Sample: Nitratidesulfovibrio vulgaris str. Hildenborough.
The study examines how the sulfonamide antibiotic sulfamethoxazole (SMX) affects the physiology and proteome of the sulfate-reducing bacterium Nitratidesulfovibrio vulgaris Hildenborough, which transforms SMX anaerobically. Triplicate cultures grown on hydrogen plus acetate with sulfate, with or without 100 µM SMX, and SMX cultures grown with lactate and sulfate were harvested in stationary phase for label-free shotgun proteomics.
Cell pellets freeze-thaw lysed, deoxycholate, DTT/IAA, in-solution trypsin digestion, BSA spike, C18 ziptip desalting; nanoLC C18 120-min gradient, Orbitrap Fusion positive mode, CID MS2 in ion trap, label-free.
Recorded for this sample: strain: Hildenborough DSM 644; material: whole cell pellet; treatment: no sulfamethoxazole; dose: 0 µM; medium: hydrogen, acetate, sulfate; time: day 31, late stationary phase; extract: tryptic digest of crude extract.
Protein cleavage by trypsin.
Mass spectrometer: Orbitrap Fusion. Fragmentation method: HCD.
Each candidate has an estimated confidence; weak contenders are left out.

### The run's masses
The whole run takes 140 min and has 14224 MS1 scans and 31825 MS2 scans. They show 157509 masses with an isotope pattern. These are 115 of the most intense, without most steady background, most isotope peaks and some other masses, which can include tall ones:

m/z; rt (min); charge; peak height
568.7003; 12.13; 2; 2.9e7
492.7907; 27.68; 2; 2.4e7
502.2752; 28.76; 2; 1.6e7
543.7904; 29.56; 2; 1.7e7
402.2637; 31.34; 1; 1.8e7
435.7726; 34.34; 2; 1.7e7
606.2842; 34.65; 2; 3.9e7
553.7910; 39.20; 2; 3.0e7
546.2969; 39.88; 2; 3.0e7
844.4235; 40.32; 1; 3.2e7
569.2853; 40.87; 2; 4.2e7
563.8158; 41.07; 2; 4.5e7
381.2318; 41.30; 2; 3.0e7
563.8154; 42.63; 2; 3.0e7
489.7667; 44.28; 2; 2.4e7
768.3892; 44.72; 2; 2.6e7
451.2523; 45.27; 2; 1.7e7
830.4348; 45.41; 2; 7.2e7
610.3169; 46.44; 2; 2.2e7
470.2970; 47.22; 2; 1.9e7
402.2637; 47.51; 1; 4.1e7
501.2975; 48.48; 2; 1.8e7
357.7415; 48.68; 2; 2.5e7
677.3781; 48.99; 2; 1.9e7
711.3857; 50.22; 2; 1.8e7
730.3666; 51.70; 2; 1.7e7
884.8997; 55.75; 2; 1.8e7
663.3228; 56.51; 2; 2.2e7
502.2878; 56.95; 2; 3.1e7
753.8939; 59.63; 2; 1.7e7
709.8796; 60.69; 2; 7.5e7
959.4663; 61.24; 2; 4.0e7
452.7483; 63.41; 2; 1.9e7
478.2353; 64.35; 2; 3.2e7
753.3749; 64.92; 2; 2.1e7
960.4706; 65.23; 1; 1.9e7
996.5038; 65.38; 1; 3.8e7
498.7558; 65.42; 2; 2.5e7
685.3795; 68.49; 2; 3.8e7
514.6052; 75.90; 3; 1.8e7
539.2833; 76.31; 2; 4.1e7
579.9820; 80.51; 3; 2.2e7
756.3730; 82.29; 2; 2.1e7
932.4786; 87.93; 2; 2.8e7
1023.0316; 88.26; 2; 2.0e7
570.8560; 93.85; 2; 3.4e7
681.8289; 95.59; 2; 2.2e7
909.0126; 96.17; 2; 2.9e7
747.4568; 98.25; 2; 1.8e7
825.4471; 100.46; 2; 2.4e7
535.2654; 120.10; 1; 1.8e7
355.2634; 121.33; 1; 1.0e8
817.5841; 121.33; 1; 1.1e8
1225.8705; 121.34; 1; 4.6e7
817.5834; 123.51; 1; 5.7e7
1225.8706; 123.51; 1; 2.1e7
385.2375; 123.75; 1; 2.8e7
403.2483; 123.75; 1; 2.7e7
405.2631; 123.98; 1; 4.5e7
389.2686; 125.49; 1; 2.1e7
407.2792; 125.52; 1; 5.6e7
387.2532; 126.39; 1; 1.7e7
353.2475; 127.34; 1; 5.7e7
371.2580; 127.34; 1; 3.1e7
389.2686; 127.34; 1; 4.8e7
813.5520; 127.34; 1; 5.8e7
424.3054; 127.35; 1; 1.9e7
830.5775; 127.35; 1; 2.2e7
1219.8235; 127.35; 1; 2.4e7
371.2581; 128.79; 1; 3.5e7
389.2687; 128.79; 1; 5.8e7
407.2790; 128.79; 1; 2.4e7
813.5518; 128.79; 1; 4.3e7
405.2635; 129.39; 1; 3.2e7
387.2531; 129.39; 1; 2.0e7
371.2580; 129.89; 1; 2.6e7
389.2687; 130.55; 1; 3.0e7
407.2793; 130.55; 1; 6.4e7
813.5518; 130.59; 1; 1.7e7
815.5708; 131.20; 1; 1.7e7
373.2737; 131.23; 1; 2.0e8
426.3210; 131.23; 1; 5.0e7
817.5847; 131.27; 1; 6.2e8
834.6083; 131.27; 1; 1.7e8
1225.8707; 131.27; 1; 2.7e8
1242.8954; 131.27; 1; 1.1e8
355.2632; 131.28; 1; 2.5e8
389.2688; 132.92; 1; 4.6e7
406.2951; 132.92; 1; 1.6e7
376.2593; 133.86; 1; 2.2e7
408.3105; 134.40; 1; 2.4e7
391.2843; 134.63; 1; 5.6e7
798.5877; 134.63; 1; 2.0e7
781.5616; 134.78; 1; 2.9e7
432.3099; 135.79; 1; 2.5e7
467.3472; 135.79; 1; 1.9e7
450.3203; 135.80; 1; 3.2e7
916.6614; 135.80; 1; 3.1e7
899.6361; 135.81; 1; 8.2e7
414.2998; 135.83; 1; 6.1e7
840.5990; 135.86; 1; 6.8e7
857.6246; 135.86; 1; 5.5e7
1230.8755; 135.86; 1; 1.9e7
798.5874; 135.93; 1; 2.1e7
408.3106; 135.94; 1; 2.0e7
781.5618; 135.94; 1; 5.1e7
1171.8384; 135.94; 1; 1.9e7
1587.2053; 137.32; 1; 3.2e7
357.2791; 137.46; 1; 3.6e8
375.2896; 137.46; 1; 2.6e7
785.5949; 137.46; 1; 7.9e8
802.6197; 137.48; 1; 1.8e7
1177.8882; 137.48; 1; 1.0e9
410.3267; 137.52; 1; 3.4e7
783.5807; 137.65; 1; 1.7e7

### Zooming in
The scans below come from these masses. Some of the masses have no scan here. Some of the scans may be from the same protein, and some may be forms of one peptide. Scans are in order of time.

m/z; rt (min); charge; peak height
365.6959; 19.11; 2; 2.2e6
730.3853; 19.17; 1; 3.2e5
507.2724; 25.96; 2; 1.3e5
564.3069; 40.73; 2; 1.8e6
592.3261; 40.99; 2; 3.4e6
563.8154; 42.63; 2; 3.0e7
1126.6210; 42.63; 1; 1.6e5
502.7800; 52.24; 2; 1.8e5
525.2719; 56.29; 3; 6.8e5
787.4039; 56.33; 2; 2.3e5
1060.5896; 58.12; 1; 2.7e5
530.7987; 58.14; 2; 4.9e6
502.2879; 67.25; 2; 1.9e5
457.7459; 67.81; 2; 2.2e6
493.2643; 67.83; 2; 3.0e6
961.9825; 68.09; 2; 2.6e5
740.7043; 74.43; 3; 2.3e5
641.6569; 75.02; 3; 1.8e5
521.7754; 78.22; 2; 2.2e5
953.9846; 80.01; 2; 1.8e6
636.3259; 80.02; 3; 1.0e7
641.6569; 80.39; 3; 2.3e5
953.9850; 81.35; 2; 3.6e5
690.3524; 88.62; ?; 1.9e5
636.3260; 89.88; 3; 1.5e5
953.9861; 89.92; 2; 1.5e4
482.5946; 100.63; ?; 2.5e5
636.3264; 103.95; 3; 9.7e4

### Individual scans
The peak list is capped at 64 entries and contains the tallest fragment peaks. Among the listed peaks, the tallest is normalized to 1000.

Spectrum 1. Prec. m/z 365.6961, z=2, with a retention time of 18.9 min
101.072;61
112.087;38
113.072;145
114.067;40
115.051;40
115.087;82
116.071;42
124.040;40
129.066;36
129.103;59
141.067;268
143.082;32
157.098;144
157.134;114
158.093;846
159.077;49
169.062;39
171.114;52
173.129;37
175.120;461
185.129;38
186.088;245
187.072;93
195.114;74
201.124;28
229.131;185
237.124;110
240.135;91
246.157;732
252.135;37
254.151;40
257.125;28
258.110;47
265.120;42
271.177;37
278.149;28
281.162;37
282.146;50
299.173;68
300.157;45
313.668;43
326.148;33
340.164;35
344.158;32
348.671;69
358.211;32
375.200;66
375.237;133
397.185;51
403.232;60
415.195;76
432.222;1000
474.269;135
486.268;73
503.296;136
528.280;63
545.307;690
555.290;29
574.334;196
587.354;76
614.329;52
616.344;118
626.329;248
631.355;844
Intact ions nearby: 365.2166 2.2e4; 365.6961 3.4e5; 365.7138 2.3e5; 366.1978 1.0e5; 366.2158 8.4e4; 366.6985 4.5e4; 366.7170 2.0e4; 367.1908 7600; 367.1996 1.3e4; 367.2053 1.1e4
Likeliest peptide: NALGEAR
Est. probability: 99%
Competing matches: nothing close
Peak assignments: y4 (432.222); a2 (158.093); y2 (246.157); y5 (545.307); y1 (175.120); b2 (186.088); y2-NH3 (229.131); y6 (616.344); internal AL-CO (157.134); internal GE (187.072); y4-NH3 (415.195); b3 (299.173); y3 (375.200); y5-NH3 (528.280); internal LG (171.114); b3-NH3 (282.146); internal GE-CO (159.077); internal GEA (258.110); internal LGE (300.157); b2-NH3 (169.062); internal AL (185.129); R-NH3 immonium (112.087); b3-H2O (281.162); a3 (271.177)

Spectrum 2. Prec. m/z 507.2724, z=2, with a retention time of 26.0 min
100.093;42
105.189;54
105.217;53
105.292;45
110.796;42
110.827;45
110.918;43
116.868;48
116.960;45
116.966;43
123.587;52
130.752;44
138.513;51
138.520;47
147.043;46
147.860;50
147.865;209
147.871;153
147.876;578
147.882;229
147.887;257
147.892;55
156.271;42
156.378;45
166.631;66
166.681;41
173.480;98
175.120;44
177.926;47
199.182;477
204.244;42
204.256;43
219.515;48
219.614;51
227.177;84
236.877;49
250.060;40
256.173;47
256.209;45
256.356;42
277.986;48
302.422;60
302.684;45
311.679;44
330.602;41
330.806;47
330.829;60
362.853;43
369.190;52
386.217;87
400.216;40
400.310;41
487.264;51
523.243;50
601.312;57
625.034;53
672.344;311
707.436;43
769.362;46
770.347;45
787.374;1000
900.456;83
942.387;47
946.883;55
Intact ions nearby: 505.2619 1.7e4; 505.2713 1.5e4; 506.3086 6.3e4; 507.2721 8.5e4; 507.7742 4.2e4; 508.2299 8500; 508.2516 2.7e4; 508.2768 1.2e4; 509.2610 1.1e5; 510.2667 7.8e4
Likeliest peptide: LLDANTPNR
Est. probability: 99%
Competing matches: nothing close
Peak assignments: y7 (787.374); a2 (199.182); y6 (672.344); y3 (386.217); b2 (227.177); y8 (900.456); y5 (601.312); y3-NH3 (369.190); y4 (487.264); y7-H2O (769.362); y7-NH3 (770.347); y1 (175.120)

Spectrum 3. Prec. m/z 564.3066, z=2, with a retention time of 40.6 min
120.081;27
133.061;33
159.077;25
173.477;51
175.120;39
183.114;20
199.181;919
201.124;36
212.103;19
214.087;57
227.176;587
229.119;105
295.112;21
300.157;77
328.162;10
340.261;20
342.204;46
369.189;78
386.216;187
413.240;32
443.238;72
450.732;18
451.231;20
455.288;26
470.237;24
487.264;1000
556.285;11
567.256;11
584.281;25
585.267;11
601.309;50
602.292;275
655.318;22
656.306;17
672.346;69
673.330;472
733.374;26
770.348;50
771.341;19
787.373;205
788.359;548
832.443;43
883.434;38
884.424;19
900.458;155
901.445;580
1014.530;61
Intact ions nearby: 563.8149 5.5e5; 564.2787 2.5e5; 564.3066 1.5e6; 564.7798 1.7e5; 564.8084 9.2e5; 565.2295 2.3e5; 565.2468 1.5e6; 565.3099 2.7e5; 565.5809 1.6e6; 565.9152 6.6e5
Compared with scan 2, the neutral mass is about 114.07 Da heavier. Shared peaks include scan 2's b2, y1, y3 and y4. Moved by the same mass: scan 2's y7 to 901.445 (y8 here), y8 to 1014.530 (y9 here).
Likeliest peptide: LLLDAN[Deamidated]TPNR
Est. probability: 99%
Competing matches: nothing close
Peak assignments: y4 (487.264); a2 (199.181); b2 (227.176); y8 (901.445); y7 (788.359); y6 (673.330); y5 (602.292); y3 (386.216); internal LD (229.119); y3-NH3 (369.189); internal LDA (300.157); y9 (1014.530); y7-H2O (770.348); internal LLD (342.204); y1 (175.120); y8-H2O (883.434); internal LD-CO (201.124); internal LLDA (413.240); b4 (455.288); y5-H2O (584.281); y4-NH3 (470.237); y6-H2O (655.318); b3 (340.261); internal PN (212.103); y6-NH3 (656.306); y5-NH3 (585.267); y6-H2O++ (328.162)

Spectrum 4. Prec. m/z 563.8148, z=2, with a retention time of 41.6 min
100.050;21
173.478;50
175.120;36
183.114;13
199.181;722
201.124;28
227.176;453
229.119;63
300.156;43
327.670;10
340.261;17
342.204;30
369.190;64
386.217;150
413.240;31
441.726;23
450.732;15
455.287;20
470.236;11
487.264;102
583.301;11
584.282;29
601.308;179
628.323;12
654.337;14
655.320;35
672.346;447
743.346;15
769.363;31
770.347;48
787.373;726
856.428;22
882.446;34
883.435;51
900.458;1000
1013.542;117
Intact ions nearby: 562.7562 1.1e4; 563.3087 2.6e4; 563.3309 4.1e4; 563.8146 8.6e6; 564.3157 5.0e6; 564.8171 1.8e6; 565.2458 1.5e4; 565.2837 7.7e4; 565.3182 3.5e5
Against scan 3, the neutral mass is about 0.98 Da lighter. Shared peaks include that scan's b2, b3, b4, y1, y3 and y4. Shifted by that mass: that scan's y5 to 601.308, y6 to 672.346, y7 to 787.373, y8 to 900.458, y9 to 1013.542.
Likeliest peptide: LLLDANTPNR
Est. probability: 99%
Competing matches: nothing close
Peak assignments: y8 (900.458); y7 (787.373); a2 (199.181); b2 (227.176); y6 (672.346); y5 (601.308); y3 (386.217); y9 (1013.542); y4 (487.264); y3-NH3 (369.190); internal LD (229.119); y8-NH3 (883.435); y7-NH3 (770.347); internal LDA (300.156); y1 (175.120); y6-NH3 (655.320); y8-H2O (882.446); internal LLDA (413.240); y7-H2O (769.363); internal LLD (342.204); y5-NH3 (584.282); internal LD-CO (201.124); y8-H2O++ (441.726); b4 (455.287); b3 (340.261); y8++ (450.732); y6-H2O (654.337); y5-H2O (583.301); y4-NH3 (470.236); y6-H2O++ (327.670)

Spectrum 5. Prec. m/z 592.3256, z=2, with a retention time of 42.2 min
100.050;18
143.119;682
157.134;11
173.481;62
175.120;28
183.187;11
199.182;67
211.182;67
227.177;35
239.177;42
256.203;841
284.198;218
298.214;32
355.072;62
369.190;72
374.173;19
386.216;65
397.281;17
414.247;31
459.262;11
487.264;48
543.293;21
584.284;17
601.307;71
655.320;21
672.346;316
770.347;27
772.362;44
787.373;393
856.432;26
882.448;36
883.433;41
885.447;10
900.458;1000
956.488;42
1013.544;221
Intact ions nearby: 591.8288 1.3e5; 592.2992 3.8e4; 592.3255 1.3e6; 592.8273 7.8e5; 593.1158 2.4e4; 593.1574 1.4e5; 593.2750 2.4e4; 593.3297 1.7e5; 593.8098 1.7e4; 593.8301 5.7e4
Against scan 4, the neutral mass is about 57.02 Da heavier. Shared peaks include scan 4's y1, y3, y4, y5, y6, y7, y8 and y9. Moved by the same mass: that scan's b2 to 284.198, b3 to 397.281.
Likeliest peptide: [Carbamidomethyl]-LLLDANTPNR
Est. probability: 85%
Competing matches: nothing close
Peak assignments: y8 (900.458); a2 (256.203); a1 (143.119); y7 (787.373); y6 (672.346); y9 (1013.544); b2 (284.198); y3-NH3 (369.190); y5 (601.307); internal LL-CO (199.182); y3 (386.216); y4 (487.264); y8-NH3 (883.433); y8-H2O (882.448); internal LL (227.177); y1 (175.120); y7-NH3 (770.347); y6-NH3 (655.320); y5-NH3 (584.284); b3 (397.281)

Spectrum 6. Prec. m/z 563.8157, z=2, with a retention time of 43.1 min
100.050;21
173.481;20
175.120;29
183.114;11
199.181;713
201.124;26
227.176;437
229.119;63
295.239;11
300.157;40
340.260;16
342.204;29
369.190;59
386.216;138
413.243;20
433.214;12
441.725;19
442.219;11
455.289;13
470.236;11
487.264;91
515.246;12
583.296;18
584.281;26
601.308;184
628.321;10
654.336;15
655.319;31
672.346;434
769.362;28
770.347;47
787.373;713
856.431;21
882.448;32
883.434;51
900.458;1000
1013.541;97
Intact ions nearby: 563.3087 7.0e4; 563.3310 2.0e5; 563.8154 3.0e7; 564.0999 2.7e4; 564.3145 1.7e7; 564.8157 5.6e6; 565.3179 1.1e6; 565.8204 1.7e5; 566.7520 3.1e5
The same precursor as scan 4, but 2 min later. Shared peaks include scan 4's y1, y3, y4, y5, y6, y7, y8 and y9.
Likeliest peptide: LLLDANTPNR
Est. probability: 99%
Competing matches: nothing close
Peak assignments: y8 (900.458); a2 (199.181); y7 (787.373); b2 (227.176); y6 (672.346); y5 (601.308); y3 (386.216); y9 (1013.541); y4 (487.264); internal LD (229.119); y3-NH3 (369.190); y8-NH3 (883.434); y7-NH3 (770.347); internal LDA (300.157); y8-H2O (882.448); y6-NH3 (655.319); internal LLD (342.204); y1 (175.120); y7-H2O (769.362); y5-NH3 (584.281); internal LD-CO (201.124); internal LLDA (413.243); y8-H2O++ (441.725); y5-H2O (583.296); b3 (340.260); y6-H2O (654.336); b4 (455.289); y4-NH3 (470.236); y8-NH3++ (442.219)

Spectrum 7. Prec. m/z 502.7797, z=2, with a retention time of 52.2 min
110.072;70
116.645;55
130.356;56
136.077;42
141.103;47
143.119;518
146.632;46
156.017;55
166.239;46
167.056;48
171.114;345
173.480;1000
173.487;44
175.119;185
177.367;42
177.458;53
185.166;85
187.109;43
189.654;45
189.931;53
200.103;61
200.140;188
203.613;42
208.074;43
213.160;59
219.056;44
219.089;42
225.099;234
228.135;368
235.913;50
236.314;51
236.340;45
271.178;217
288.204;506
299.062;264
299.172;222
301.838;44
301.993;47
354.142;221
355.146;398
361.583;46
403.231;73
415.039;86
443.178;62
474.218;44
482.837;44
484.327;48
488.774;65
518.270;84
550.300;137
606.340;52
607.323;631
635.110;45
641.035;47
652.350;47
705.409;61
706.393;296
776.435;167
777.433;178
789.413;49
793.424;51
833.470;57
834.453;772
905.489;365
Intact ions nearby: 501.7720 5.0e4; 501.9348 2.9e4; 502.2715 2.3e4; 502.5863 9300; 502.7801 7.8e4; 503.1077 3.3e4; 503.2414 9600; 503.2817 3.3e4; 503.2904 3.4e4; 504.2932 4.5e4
Likeliest peptide: VAGAVGFN[Deamidated]LR
Est. probability: 99%
Competing matches: nothing close
Peak assignments: y8 (834.453); y5 (607.323); a2 (143.119); y2 (288.204); b3 (228.135); y9 (905.489); b2 (171.114); y6 (706.393); b4 (299.172); y2-NH3 (271.178); a3 (200.140); y1 (175.119); y7 (777.433); y4 (550.300); y3 (403.231); internal AGA (200.103)

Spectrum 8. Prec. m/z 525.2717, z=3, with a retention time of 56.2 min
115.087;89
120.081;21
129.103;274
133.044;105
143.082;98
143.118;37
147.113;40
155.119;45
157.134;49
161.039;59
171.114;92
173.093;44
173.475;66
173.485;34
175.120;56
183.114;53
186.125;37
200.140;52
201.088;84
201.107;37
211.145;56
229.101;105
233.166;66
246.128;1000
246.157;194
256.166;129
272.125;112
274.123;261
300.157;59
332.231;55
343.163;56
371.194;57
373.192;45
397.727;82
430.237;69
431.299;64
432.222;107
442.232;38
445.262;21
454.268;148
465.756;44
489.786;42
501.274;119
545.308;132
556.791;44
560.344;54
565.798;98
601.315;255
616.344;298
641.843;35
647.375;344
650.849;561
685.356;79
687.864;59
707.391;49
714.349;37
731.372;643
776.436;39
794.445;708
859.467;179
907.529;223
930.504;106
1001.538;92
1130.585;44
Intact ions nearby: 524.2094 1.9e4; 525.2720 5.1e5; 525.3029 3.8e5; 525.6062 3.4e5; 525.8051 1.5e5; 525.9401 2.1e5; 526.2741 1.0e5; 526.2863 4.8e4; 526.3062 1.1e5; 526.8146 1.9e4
Against scan 1, the neutral mass is about 843.42 Da heavier. Recurring here: that scan's y1, y2, y4, y5 and y6.
Likeliest peptide: C[Carbamidomethyl]IVAEAAKN[Deamidated]ALGEAR
Est. probability: 99%
Competing matches: nothing close
Peak assignments: a2 (246.128); y7 (731.372); y13++ (650.849); y6 (616.344); b2 (274.123); y12++ (601.315); y2 (246.157); y8 (859.467); y5 (545.308); y10++ (501.274); internal AEA (272.125); y4 (432.222); y9 (930.504); a1 (133.044); internal AA (143.082); y11++ (565.798); internal VA (171.114); y10 (1001.538); internal AA-CO (115.087); internal AE (201.088); y8++ (430.237); internal VAE (300.157); internal VAEA (371.194); y1 (175.120); internal AEAA (343.163); internal AK (200.140); y14++ (707.391); b3 (373.192); y11-H2O++ (556.791); y11 (1130.585); y9++ (465.756); internal AE-CO (173.093); internal VA-CO (143.118); y7-NH3 (714.349); y13-H2O++ (641.843)

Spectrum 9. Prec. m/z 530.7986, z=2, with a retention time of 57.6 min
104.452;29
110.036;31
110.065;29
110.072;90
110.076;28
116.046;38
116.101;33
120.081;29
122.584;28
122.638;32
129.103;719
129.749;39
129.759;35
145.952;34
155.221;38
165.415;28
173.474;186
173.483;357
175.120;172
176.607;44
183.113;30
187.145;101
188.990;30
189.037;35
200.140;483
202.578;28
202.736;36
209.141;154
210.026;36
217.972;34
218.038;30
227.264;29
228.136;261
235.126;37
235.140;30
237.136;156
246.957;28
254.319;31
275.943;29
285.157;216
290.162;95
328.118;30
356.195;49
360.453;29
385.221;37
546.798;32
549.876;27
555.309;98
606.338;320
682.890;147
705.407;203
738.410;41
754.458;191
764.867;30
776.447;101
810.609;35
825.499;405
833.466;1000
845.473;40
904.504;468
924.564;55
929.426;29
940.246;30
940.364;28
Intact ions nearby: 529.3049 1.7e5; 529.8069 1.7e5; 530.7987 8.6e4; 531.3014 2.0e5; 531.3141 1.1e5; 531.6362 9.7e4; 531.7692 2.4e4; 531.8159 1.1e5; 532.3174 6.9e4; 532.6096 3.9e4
Compared with scan 7, the neutral mass is about 56.04 Da heavier. The peaks in common include that scan's y1. Shifted by that mass: scan 7's y4 to 606.338 (y5 here), y7 to 833.466 (y8 here).
Likeliest peptide: [Carbamidomethyl]-VAGAVGFNLR
Est. probability: 85%
Competing matches: nothing close
Peak assignments: y8 (833.466); a1 (129.103); a2 (200.140); y9 (904.504); y5 (606.338); b2 (228.136); b3 (285.157); y6 (705.407); y1 (175.120); y7 (776.447); b4 (356.195); y3-NH3 (385.221); F immonium (120.081)

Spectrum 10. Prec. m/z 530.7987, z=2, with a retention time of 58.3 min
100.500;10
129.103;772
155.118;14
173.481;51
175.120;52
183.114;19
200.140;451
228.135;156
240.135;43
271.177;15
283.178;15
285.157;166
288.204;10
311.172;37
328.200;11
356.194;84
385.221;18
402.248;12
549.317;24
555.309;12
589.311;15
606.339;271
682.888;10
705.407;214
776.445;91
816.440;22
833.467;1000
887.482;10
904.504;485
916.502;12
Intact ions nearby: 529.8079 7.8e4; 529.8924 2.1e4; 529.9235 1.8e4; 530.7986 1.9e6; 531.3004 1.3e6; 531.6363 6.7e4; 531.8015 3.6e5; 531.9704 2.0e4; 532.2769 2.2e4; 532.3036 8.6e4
Same precursor as scan 9. The peaks in common include that scan's b3, b4, y1, y5, y6, y7, y8 and y9.
Likeliest peptide: [Carbamidomethyl]-VAGAVGFNLR
Est. probability: 85%
Competing matches: nothing close
Peak assignments: y8 (833.467); a1 (129.103); y9 (904.504); a2 (200.140); y5 (606.339); y6 (705.407); b3 (285.157); b2 (228.135); y7 (776.445); b4 (356.194); y1 (175.120); y4 (549.317); y8-NH3 (816.440); y3-NH3 (385.221); y5-NH3 (589.311); y2-NH3 (271.177); y3 (402.248); a4 (328.200); y2 (288.204); y9-NH3 (887.482)

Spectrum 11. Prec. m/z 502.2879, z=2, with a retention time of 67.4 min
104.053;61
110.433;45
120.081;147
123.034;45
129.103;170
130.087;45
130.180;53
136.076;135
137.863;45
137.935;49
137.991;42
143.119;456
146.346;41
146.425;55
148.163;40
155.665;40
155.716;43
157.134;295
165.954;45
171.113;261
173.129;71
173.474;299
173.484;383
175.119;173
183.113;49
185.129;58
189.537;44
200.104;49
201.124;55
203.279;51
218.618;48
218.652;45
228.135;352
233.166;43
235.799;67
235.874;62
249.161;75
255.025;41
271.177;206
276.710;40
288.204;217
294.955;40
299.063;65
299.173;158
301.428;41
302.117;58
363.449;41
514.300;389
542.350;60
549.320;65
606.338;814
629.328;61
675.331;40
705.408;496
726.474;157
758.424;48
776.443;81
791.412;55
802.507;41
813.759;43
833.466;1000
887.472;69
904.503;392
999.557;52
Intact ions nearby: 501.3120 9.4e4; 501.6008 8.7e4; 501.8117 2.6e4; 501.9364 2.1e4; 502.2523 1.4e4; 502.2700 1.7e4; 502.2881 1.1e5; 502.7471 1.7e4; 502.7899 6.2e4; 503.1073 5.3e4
Compared with scan 9, the neutral mass is about 57.02 Da lighter. Shared peaks include scan 9's y1, y5, y6, y7, y8 and y9. Shifted by that mass: that scan's b2 to 171.113, b3 to 228.135, b4 to 299.173.
Likeliest peptide: VAGAVGFNLR
Est. probability: 99%
Competing matches: nothing close
Peak assignments: y8 (833.466); y5 (606.338); y6 (705.408); a2 (143.119); y9 (904.503); b3 (228.135); b2 (171.113); y2 (288.204); y2-NH3 (271.177); y1 (175.119); b4 (299.173); F immonium (120.081); y7 (776.443); y9-NH3 (887.472); y4 (549.320); internal AGA (200.104)

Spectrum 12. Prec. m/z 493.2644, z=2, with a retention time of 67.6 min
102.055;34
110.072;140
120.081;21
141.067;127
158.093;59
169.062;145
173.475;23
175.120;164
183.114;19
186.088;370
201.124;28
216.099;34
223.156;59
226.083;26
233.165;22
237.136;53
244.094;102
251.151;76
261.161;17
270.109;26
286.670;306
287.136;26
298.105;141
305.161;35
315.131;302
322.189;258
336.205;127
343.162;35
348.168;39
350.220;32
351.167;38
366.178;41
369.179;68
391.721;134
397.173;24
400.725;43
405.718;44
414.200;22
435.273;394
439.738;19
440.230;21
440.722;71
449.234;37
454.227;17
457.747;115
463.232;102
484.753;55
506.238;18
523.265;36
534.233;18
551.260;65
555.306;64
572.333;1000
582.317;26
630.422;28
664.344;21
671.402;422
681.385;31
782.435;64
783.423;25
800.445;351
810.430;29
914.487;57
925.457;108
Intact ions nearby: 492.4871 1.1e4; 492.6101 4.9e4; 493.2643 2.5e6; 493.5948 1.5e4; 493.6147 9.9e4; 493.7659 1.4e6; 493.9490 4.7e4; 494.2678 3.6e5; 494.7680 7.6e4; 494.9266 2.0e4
Likeliest peptide: ANEVHIFR
Est. probability: 99%
Competing matches: nothing close
Peak assignments: y4 (572.333); y5 (671.402); y3 (435.273); b2 (186.088); y6 (800.445); y4++ (286.670); b3 (315.131); y2 (322.189); y1 (175.120); b2-NH3 (169.062); b3-NH3 (298.105); H immonium (110.072); y6-H2O++ (391.721); y5++ (336.205); y7++ (457.747); internal NE (244.094); internal HI (251.151); b5 (551.260); y4-NH3 (555.306); y6-H2O (782.435); a2 (158.093); internal HI-CO (223.156); y7 (914.487); parent-NH3++ (484.753); internal VH (237.136); y6++ (400.725); internal EVH (366.178); internal EVH-H2O (348.168); y7-NH3++ (449.234); a5 (523.265); y2-NH3 (305.161); internal NEV (343.162); E immonium (102.055); internal NE-CO (216.099); internal VHI (350.220); a3 (287.136); internal NE-H2O (226.083); y6-NH3 (783.423); b4-NH3 (397.173); b4 (414.200); internal IF-CO (233.165); F immonium (120.081); b6 (664.344); b5-NH3 (534.233); internal IF (261.161)

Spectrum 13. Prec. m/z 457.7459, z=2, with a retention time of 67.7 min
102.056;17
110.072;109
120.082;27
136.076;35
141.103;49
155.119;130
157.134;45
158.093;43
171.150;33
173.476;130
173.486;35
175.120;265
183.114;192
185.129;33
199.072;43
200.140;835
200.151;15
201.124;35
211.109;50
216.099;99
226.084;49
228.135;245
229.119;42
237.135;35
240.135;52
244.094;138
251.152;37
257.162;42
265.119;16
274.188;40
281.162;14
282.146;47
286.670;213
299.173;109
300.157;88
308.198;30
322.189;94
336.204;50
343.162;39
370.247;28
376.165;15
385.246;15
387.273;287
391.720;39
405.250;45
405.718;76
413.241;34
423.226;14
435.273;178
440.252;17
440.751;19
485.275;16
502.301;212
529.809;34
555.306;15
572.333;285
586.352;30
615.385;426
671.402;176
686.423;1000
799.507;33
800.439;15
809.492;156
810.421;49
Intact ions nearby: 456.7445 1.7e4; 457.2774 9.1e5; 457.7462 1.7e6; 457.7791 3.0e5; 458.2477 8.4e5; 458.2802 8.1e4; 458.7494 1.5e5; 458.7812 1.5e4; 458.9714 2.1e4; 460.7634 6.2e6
Compared with scan 12, this peptide measures about 71.04 Da lighter. The two peak together, so the shorter may have broken off the longer in the ion source. Shared peaks include that scan's y1, y2, y3, y4, y4++, y5, y5++ and y6. Moved by the same mass: scan 12's b3 to 244.094 (b2 here), b4 to 343.162 (b3 here).
Likeliest peptide: NEVHIFR
Est. probability: 99%
Competing matches: nothing close
Peak assignments: y4 (572.333); y1 (175.120); y4++ (286.670); y3 (435.273); y5 (671.402); b2 (244.094); H immonium (110.072); a2 (216.099); y2 (322.189); y5++ (336.204); b2-H2O (226.084); y1-NH3 (158.093); b3 (343.162); y6-H2O++ (391.720); F immonium (120.082); E immonium (102.056); y4-NH3 (555.306); y6 (800.439)

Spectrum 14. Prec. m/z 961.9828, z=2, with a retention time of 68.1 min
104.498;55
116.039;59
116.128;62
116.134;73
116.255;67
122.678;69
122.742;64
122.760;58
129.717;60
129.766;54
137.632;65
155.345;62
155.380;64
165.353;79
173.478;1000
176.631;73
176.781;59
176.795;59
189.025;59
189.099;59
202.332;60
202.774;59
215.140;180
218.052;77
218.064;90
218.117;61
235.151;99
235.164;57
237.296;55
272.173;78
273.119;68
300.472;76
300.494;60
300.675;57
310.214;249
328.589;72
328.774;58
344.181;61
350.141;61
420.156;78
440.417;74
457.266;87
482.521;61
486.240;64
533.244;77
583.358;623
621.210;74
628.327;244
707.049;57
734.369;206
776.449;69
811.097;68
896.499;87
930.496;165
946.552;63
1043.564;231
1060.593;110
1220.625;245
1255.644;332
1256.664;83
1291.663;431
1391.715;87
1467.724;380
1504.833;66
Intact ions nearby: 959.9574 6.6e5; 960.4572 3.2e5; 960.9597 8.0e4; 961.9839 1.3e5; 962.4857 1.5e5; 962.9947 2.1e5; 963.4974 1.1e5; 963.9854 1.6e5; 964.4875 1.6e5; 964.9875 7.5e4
Likeliest peptide: SNAM[Oxidation]LVAC[Carbamidomethyl]GGAVNVYKPR
Est. probability: 99%
Competing matches: nothing close
Peak assignments: y12 (1291.663); y11 (1220.625); y10-NH3 (1043.564); y10 (1060.593); b4 (420.156); y2 (272.173); b5 (533.244); y6 (776.449); b3 (273.119); y8 (946.552)

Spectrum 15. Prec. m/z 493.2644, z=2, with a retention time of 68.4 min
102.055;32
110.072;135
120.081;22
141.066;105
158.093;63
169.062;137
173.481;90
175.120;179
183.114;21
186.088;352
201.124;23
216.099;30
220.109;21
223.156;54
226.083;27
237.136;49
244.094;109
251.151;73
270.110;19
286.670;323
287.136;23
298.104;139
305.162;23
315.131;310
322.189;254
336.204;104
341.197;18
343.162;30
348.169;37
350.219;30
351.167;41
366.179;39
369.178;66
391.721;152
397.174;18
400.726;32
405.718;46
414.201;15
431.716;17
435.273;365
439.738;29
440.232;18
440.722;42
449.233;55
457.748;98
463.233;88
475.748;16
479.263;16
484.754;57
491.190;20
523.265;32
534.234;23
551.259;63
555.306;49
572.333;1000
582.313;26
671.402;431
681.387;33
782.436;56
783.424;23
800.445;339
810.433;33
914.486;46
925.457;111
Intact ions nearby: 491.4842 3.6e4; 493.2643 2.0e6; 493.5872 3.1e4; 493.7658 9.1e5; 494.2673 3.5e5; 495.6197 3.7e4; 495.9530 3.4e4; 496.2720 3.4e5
The same precursor as scan 12. Shared peaks include that scan's y4, y4++, y5, y5++, y6, y6++, y7 and y7++.
Likeliest peptide: ANEVHIFR
Est. probability: 99%
Competing matches: nothing close
Peak assignments: y4 (572.333); y5 (671.402); y3 (435.273); b2 (186.088); y6 (800.445); y4++ (286.670); b3 (315.131); y2 (322.189); y1 (175.120); y6-H2O++ (391.721); b3-NH3 (298.104); b2-NH3 (169.062); H immonium (110.072); internal NE (244.094); y5++ (336.204); y7++ (457.748); internal HI (251.151); a2 (158.093); b5 (551.259); parent-NH3++ (484.754); y6-H2O (782.436); y7-NH3++ (449.233); internal HI-CO (223.156); y4-NH3 (555.306); internal VH (237.136); y7 (914.486); internal EVH (366.179); internal EVH-H2O (348.169); a5 (523.265); y6++ (400.726); E immonium (102.055); internal NE-CO (216.099); internal VHI (350.219); internal NEV (343.162); internal NE-H2O (226.083); b5-NH3 (534.234); a3 (287.136); y2-NH3 (305.162); y6-NH3 (783.424); F immonium (120.081); b4-NH3 (397.174); internal EVHI (479.263); b4 (414.201)

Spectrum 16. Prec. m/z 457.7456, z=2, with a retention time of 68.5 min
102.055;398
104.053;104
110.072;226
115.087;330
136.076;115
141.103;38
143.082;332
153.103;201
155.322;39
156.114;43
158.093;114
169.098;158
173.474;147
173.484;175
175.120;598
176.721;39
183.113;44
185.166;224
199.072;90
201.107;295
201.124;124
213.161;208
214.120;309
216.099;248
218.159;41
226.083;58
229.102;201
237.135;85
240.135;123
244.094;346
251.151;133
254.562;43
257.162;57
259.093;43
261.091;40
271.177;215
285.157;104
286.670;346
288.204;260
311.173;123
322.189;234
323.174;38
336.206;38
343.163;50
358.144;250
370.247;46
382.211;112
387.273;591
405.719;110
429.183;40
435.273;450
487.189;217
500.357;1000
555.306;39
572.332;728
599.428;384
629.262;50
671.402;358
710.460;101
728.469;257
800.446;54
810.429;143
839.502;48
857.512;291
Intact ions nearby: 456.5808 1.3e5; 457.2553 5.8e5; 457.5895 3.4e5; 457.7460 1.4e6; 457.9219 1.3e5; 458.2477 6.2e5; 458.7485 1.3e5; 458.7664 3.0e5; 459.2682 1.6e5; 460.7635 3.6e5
The same precursor as scan 13. Shared peaks include scan 13's y1, y2, y3, y4, y4++, y5, y5++ and y6.
Likeliest peptide: NEVHIFR
Est. probability: 99%
Competing matches: nothing close
Peak assignments: y4 (572.332); y1 (175.120); y3 (435.273); E immonium (102.055); y5 (671.402); b2 (244.094); y4++ (286.670); a2 (216.099); y2 (322.189); H immonium (110.072); y1-NH3 (158.093); b2-H2O (226.083); y6 (800.446); b3 (343.163); y4-NH3 (555.306); y5++ (336.206)

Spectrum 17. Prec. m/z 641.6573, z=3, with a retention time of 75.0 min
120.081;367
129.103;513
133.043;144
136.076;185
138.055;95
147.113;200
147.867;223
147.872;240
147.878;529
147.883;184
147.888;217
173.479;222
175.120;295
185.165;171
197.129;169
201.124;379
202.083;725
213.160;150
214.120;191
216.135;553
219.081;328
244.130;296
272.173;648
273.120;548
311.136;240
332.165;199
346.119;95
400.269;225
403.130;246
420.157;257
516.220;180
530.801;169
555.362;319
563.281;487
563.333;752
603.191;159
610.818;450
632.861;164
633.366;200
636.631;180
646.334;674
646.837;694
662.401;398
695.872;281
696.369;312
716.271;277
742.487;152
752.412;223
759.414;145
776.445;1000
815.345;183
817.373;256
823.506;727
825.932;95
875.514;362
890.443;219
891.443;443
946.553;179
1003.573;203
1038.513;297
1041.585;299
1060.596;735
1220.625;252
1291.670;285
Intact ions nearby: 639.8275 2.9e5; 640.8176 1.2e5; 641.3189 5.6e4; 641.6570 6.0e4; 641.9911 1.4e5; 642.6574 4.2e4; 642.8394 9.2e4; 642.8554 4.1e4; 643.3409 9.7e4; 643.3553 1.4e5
The same neutral mass as scan 14, in a different charge state, but 7 min later. Recurring here: that scan's b3, b4, y2, y6, y8, y10, y11 and y12.
Likeliest peptide: SNAM[Oxidation]LVAC[Carbamidomethyl]GGAVNVYKPR
Est. probability: 99%
Competing matches: nothing close
Peak assignments: y6 (776.445); y4 (563.333); y10 (1060.596); b2 (202.083); y12++ M+1 (646.837); y12++ (646.334); y2 (272.173); b3 (273.120); y11++ (610.818); y5 (662.401); y7 (875.514); internal AM[Oxidation] (219.081); y13++ M+1 (696.369); y1 (175.120); y12 (1291.670); y13++ (695.872); b4 (420.157); y11 (1220.625); b4-NH3 (403.130); y3 (400.269); y14++ (752.412); y9 (1003.573); internal AM[Oxidation]L (332.165); internal VN (214.120); Y immonium (136.076); y8 (946.553); internal LV-CO (185.165); y10++ (530.801); internal LV (213.160); y6-NH3 (759.414); C(cam) immonium (133.043); internal AC[Carbamidomethyl]GG (346.119); y15++ (825.932)

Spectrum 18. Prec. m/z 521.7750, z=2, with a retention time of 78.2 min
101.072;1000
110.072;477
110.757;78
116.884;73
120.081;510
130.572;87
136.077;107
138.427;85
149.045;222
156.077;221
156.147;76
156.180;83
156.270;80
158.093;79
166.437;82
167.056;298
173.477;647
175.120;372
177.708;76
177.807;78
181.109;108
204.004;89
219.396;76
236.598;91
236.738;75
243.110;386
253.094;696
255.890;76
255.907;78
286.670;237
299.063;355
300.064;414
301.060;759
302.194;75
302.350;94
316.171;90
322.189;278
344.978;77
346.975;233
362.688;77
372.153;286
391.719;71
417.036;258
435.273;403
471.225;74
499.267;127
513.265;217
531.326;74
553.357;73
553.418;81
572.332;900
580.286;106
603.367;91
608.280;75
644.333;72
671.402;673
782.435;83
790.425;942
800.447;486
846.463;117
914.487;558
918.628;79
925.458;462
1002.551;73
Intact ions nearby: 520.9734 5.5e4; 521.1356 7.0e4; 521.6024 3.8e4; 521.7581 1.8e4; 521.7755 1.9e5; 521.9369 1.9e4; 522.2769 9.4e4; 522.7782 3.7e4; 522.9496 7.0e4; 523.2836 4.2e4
Compared with scan 12, this peptide measures about 57.02 Da heavier. Recurring here: that scan's y1, y2, y3, y4, y4++, y5, y6 and y7. Moved by the same mass: that scan's b2 to 243.110, b3 to 372.153, b4 to 471.225, b5 to 608.280.
Likeliest peptide: [Carbamidomethyl]-ANEVHIFR
Est. probability: 85%
Competing matches: nothing close
Peak assignments: a1 (101.072); y4 (572.332); y5 (671.402); y7 (914.487); F immonium (120.081); y6 (800.447); H immonium (110.072); y3 (435.273); b2 (243.110); y1 (175.120); b3 (372.153); y2 (322.189); y4++ (286.670); parent-NH3++ (513.265); a5 (580.286); y6-H2O (782.435); y1-NH3 (158.093); b5 (608.280); b4 (471.225); y6-H2O++ (391.719)

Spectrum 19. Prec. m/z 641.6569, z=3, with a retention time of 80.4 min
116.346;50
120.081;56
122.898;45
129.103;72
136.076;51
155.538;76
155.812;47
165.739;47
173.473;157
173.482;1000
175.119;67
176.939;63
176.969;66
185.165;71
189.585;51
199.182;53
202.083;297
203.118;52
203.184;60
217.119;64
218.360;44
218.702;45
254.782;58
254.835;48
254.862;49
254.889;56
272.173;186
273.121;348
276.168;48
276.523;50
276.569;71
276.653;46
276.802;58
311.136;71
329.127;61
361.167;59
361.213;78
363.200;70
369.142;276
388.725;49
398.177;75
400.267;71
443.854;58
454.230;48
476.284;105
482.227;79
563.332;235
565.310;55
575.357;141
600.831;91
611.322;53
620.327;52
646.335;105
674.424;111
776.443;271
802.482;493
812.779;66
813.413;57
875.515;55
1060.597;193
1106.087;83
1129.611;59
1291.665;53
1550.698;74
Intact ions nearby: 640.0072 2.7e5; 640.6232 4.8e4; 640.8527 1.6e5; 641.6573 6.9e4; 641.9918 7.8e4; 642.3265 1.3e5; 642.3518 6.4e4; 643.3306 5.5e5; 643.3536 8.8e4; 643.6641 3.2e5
Same precursor as scan 17, but 5 min later. Shared peaks include scan 17's y2, y3, y4, y6, y7, y10, y12 and y12++.
Likeliest peptide: SNAM[Oxidation]LVAC[Carbamidomethyl]GGAVNVYKPR
Est. probability: 99%
Competing matches: nothing close
Peak assignments: b3 (273.121); b2 (202.083); y6 (776.443); y4 (563.332); y10 (1060.597); y2 (272.173); y12++ (646.335); y3 (400.267); y1 (175.119); y7 (875.515); y12 (1291.665); parent-CH4SO+++ (620.327); Y immonium (136.076); y6++ (388.725)

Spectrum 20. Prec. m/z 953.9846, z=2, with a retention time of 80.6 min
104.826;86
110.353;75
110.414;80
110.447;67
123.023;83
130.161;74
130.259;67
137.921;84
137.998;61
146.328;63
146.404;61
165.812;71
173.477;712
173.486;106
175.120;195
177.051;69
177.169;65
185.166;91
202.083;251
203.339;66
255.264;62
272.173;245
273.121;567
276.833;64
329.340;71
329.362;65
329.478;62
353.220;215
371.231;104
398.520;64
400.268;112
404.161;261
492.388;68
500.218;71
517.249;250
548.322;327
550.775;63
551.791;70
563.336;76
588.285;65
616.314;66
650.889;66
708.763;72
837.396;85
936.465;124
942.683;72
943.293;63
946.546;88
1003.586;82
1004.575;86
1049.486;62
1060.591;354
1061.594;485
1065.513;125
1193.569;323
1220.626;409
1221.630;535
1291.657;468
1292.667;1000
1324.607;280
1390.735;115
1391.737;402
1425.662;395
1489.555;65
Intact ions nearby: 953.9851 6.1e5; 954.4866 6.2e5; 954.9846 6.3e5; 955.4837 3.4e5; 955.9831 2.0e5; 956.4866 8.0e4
Relative to scan 19, this peptide measures about 15.99 Da lighter. Shared peaks include scan 19's b2, b3, y1, y2, y3, y4, y10 and y12.
Likeliest peptide: SNAMLVAC[Carbamidomethyl]GGAVNVYKPR
Est. probability: 99%
Competing matches: nothing close
Peak assignments: b3 (273.121); y11 M+1 (1221.630); y12 (1291.657); y11 (1220.626); y10 (1060.591); b4 (404.161); b2 (202.083); b5 (517.249); y2 (272.173); y1 (175.120); y13 (1390.735); y3 (400.268); y8 (946.546); y9 (1003.586); y4 (563.336); b5-NH3 (500.218); b6 (616.314)
Probable second peptide in the scan: VLSAITMQEVC[Carbamidomethyl]EPYIR (2+, m/z 954.98): b4 (371.231); y4 (548.322); y6 (837.396); y7 (936.465); y8 (1065.513); y9 (1193.569); y10 (1324.607); y11 (1425.662)

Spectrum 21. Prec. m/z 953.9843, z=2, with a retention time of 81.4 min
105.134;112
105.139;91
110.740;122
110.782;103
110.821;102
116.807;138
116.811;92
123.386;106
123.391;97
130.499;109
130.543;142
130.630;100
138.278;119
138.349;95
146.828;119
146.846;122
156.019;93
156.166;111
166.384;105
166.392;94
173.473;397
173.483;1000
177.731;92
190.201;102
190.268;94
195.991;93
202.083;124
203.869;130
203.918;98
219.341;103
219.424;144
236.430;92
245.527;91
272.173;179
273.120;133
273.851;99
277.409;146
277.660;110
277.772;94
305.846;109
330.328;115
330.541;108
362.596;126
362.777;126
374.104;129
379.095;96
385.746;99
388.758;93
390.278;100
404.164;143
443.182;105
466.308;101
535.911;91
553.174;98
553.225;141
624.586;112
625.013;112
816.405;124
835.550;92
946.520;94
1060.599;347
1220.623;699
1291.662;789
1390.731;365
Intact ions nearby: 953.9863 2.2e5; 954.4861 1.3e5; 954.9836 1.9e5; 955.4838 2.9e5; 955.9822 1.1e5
The same precursor as scan 20. Shared peaks include that scan's b2, b3, b4, y2, y10, y11, y12 and y13.
Likeliest peptide: SNAMLVAC[Carbamidomethyl]GGAVNVYKPR
Est. probability: 90%
Competing matches: nothing close
Peak assignments: y12 (1291.662); y11 (1220.623); y13 (1390.731); y10 (1060.599); y2 (272.173); b4 (404.164); b3 (273.120); b2 (202.083)

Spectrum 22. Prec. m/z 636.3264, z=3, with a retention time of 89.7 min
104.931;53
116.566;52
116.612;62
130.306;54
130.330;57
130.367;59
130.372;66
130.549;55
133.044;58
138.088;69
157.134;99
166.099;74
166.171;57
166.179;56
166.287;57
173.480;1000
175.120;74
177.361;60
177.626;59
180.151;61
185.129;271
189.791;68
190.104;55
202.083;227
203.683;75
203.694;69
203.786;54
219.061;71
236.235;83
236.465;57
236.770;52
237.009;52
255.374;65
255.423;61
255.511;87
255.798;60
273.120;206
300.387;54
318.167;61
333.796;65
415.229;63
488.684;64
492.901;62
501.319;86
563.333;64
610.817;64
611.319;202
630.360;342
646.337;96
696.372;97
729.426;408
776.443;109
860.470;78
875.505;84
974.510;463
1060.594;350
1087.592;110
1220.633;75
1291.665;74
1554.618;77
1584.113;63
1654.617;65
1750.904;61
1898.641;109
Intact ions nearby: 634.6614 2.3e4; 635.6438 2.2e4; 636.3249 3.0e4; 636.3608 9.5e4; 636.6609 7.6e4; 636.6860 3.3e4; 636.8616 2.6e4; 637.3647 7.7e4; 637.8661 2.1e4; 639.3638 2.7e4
The same neutral mass as scan 20, at another charge, but 9 min later. The peaks in common include that scan's b2, b3, y1, y4, y10, y11 and y12.
Likeliest peptide: SNAMLVAC[Carbamidomethyl]GGAVNVYKPR
Est. probability: 99%
Competing matches: nothing close
Peak assignments: y10 (1060.594); b2 (202.083); b3 (273.120); y6 (776.443); y12++ (646.337); y7 (875.505); y11 (1220.633); y1 (175.120); y12 (1291.665); y11++ (610.817); y4 (563.333); C(cam) immonium (133.044)
Probable second peptide in the scan: IALNMVEAAIAR (2+, m/z 636.36): b2 (185.129); y5 (501.319); y6 (630.360); y7 (729.426); y8 (860.470); y9 (974.510); y10 (1087.592)

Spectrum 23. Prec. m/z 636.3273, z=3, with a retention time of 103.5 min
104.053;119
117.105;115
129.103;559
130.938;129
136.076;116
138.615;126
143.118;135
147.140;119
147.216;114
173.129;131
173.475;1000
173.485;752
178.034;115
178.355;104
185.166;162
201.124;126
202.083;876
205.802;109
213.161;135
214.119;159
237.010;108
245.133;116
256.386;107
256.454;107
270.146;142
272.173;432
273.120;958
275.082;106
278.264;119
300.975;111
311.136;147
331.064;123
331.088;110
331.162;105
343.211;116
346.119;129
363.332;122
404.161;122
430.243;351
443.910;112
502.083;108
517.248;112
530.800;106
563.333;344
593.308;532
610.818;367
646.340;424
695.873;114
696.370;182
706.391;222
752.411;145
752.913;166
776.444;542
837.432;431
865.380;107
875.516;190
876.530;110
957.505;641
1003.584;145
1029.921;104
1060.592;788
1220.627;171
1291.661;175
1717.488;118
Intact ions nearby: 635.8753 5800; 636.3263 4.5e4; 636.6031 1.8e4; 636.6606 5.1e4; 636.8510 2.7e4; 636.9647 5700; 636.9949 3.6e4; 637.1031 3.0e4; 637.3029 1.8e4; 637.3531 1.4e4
Same precursor as scan 22, but 14 min later. The peaks in common include scan 22's y4, y6, y7, y10, y11, y11++, y12 and y12++.
Likeliest peptide: SNAMLVAC[Carbamidomethyl]GGAVNVYKPR
Est. probability: 99%
Competing matches: nothing close
Peak assignments: b3 (273.120); b2 (202.083); y10 (1060.592); y6 (776.444); y2 (272.173); y12++ (646.340); y11++ (610.818); y4 (563.333); y7 (875.516); y13++ M+1 (696.370); y12 (1291.661); y11 (1220.627); y14++ M+1 (752.913); internal LV-CO (185.166); internal VN (214.119); y14++ (752.411); y9 (1003.584); internal LV (213.161); internal AC[Carbamidomethyl]GG (346.119); b4 (404.161); M immonium (104.053); Y immonium (136.076); internal ML (245.133); y13++ (695.873); b5 (517.248); y10++ (530.800); internal C[Carbamidomethyl]GG (275.082)

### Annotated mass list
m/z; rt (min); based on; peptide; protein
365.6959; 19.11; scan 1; NALGEAR; aprA
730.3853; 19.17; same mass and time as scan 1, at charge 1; NALGEAR; aprA
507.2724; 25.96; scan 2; LLDANTPNR; aprA
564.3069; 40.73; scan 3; LLLDAN[Deamidated]TPNR; aprA
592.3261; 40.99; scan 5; [Carbamidomethyl]-LLLDANTPNR; aprA
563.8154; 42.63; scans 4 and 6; LLLDANTPNR; aprA
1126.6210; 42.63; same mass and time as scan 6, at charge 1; LLLDANTPNR; aprA
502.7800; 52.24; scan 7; VAGAVGFN[Deamidated]LR; aprA
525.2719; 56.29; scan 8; C[Carbamidomethyl]IVAEAAKN[Deamidated]ALGEAR; aprA
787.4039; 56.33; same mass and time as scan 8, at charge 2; C[Carbamidomethyl]IVAEAAKN[Deamidated]ALGEAR; aprA
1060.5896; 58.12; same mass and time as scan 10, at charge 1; [Carbamidomethyl]-VAGAVGFNLR; aprA
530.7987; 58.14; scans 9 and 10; [Carbamidomethyl]-VAGAVGFNLR; aprA
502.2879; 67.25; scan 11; VAGAVGFNLR; aprA
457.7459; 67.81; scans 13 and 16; NEVHIFR; aprA
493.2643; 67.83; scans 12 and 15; ANEVHIFR; aprA
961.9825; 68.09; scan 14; SNAM[Oxidation]LVAC[Carbamidomethyl]GGAVNVYKPR; aprA
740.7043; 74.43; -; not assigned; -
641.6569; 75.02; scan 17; SNAM[Oxidation]LVAC[Carbamidomethyl]GGAVNVYKPR; aprA
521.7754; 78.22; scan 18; [Carbamidomethyl]-ANEVHIFR; aprA
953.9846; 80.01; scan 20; SNAMLVAC[Carbamidomethyl]GGAVNVYKPR; aprA
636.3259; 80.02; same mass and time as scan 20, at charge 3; SNAMLVAC[Carbamidomethyl]GGAVNVYKPR; aprA
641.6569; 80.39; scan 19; SNAM[Oxidation]LVAC[Carbamidomethyl]GGAVNVYKPR; aprA
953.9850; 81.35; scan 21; SNAMLVAC[Carbamidomethyl]GGAVNVYKPR; aprA
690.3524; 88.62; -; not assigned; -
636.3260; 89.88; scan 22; SNAMLVAC[Carbamidomethyl]GGAVNVYKPR; aprA
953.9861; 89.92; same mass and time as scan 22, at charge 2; SNAMLVAC[Carbamidomethyl]GGAVNVYKPR; aprA
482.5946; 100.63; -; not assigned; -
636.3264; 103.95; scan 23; SNAMLVAC[Carbamidomethyl]GGAVNVYKPR; aprA

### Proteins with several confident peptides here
- Scans 1, 2, 3, 4, 5, 6, 7, 8, 9, 10, 11, 12, 13, 14, 15, 16, 17, 18, 19, 20, 21, 22 and 23: 8 peptides of Adenylyl-sulphate reductase, alpha subunit (aprA, Q72DT2). These scans cover residues 172-186 and 196-241 of its 664 residues.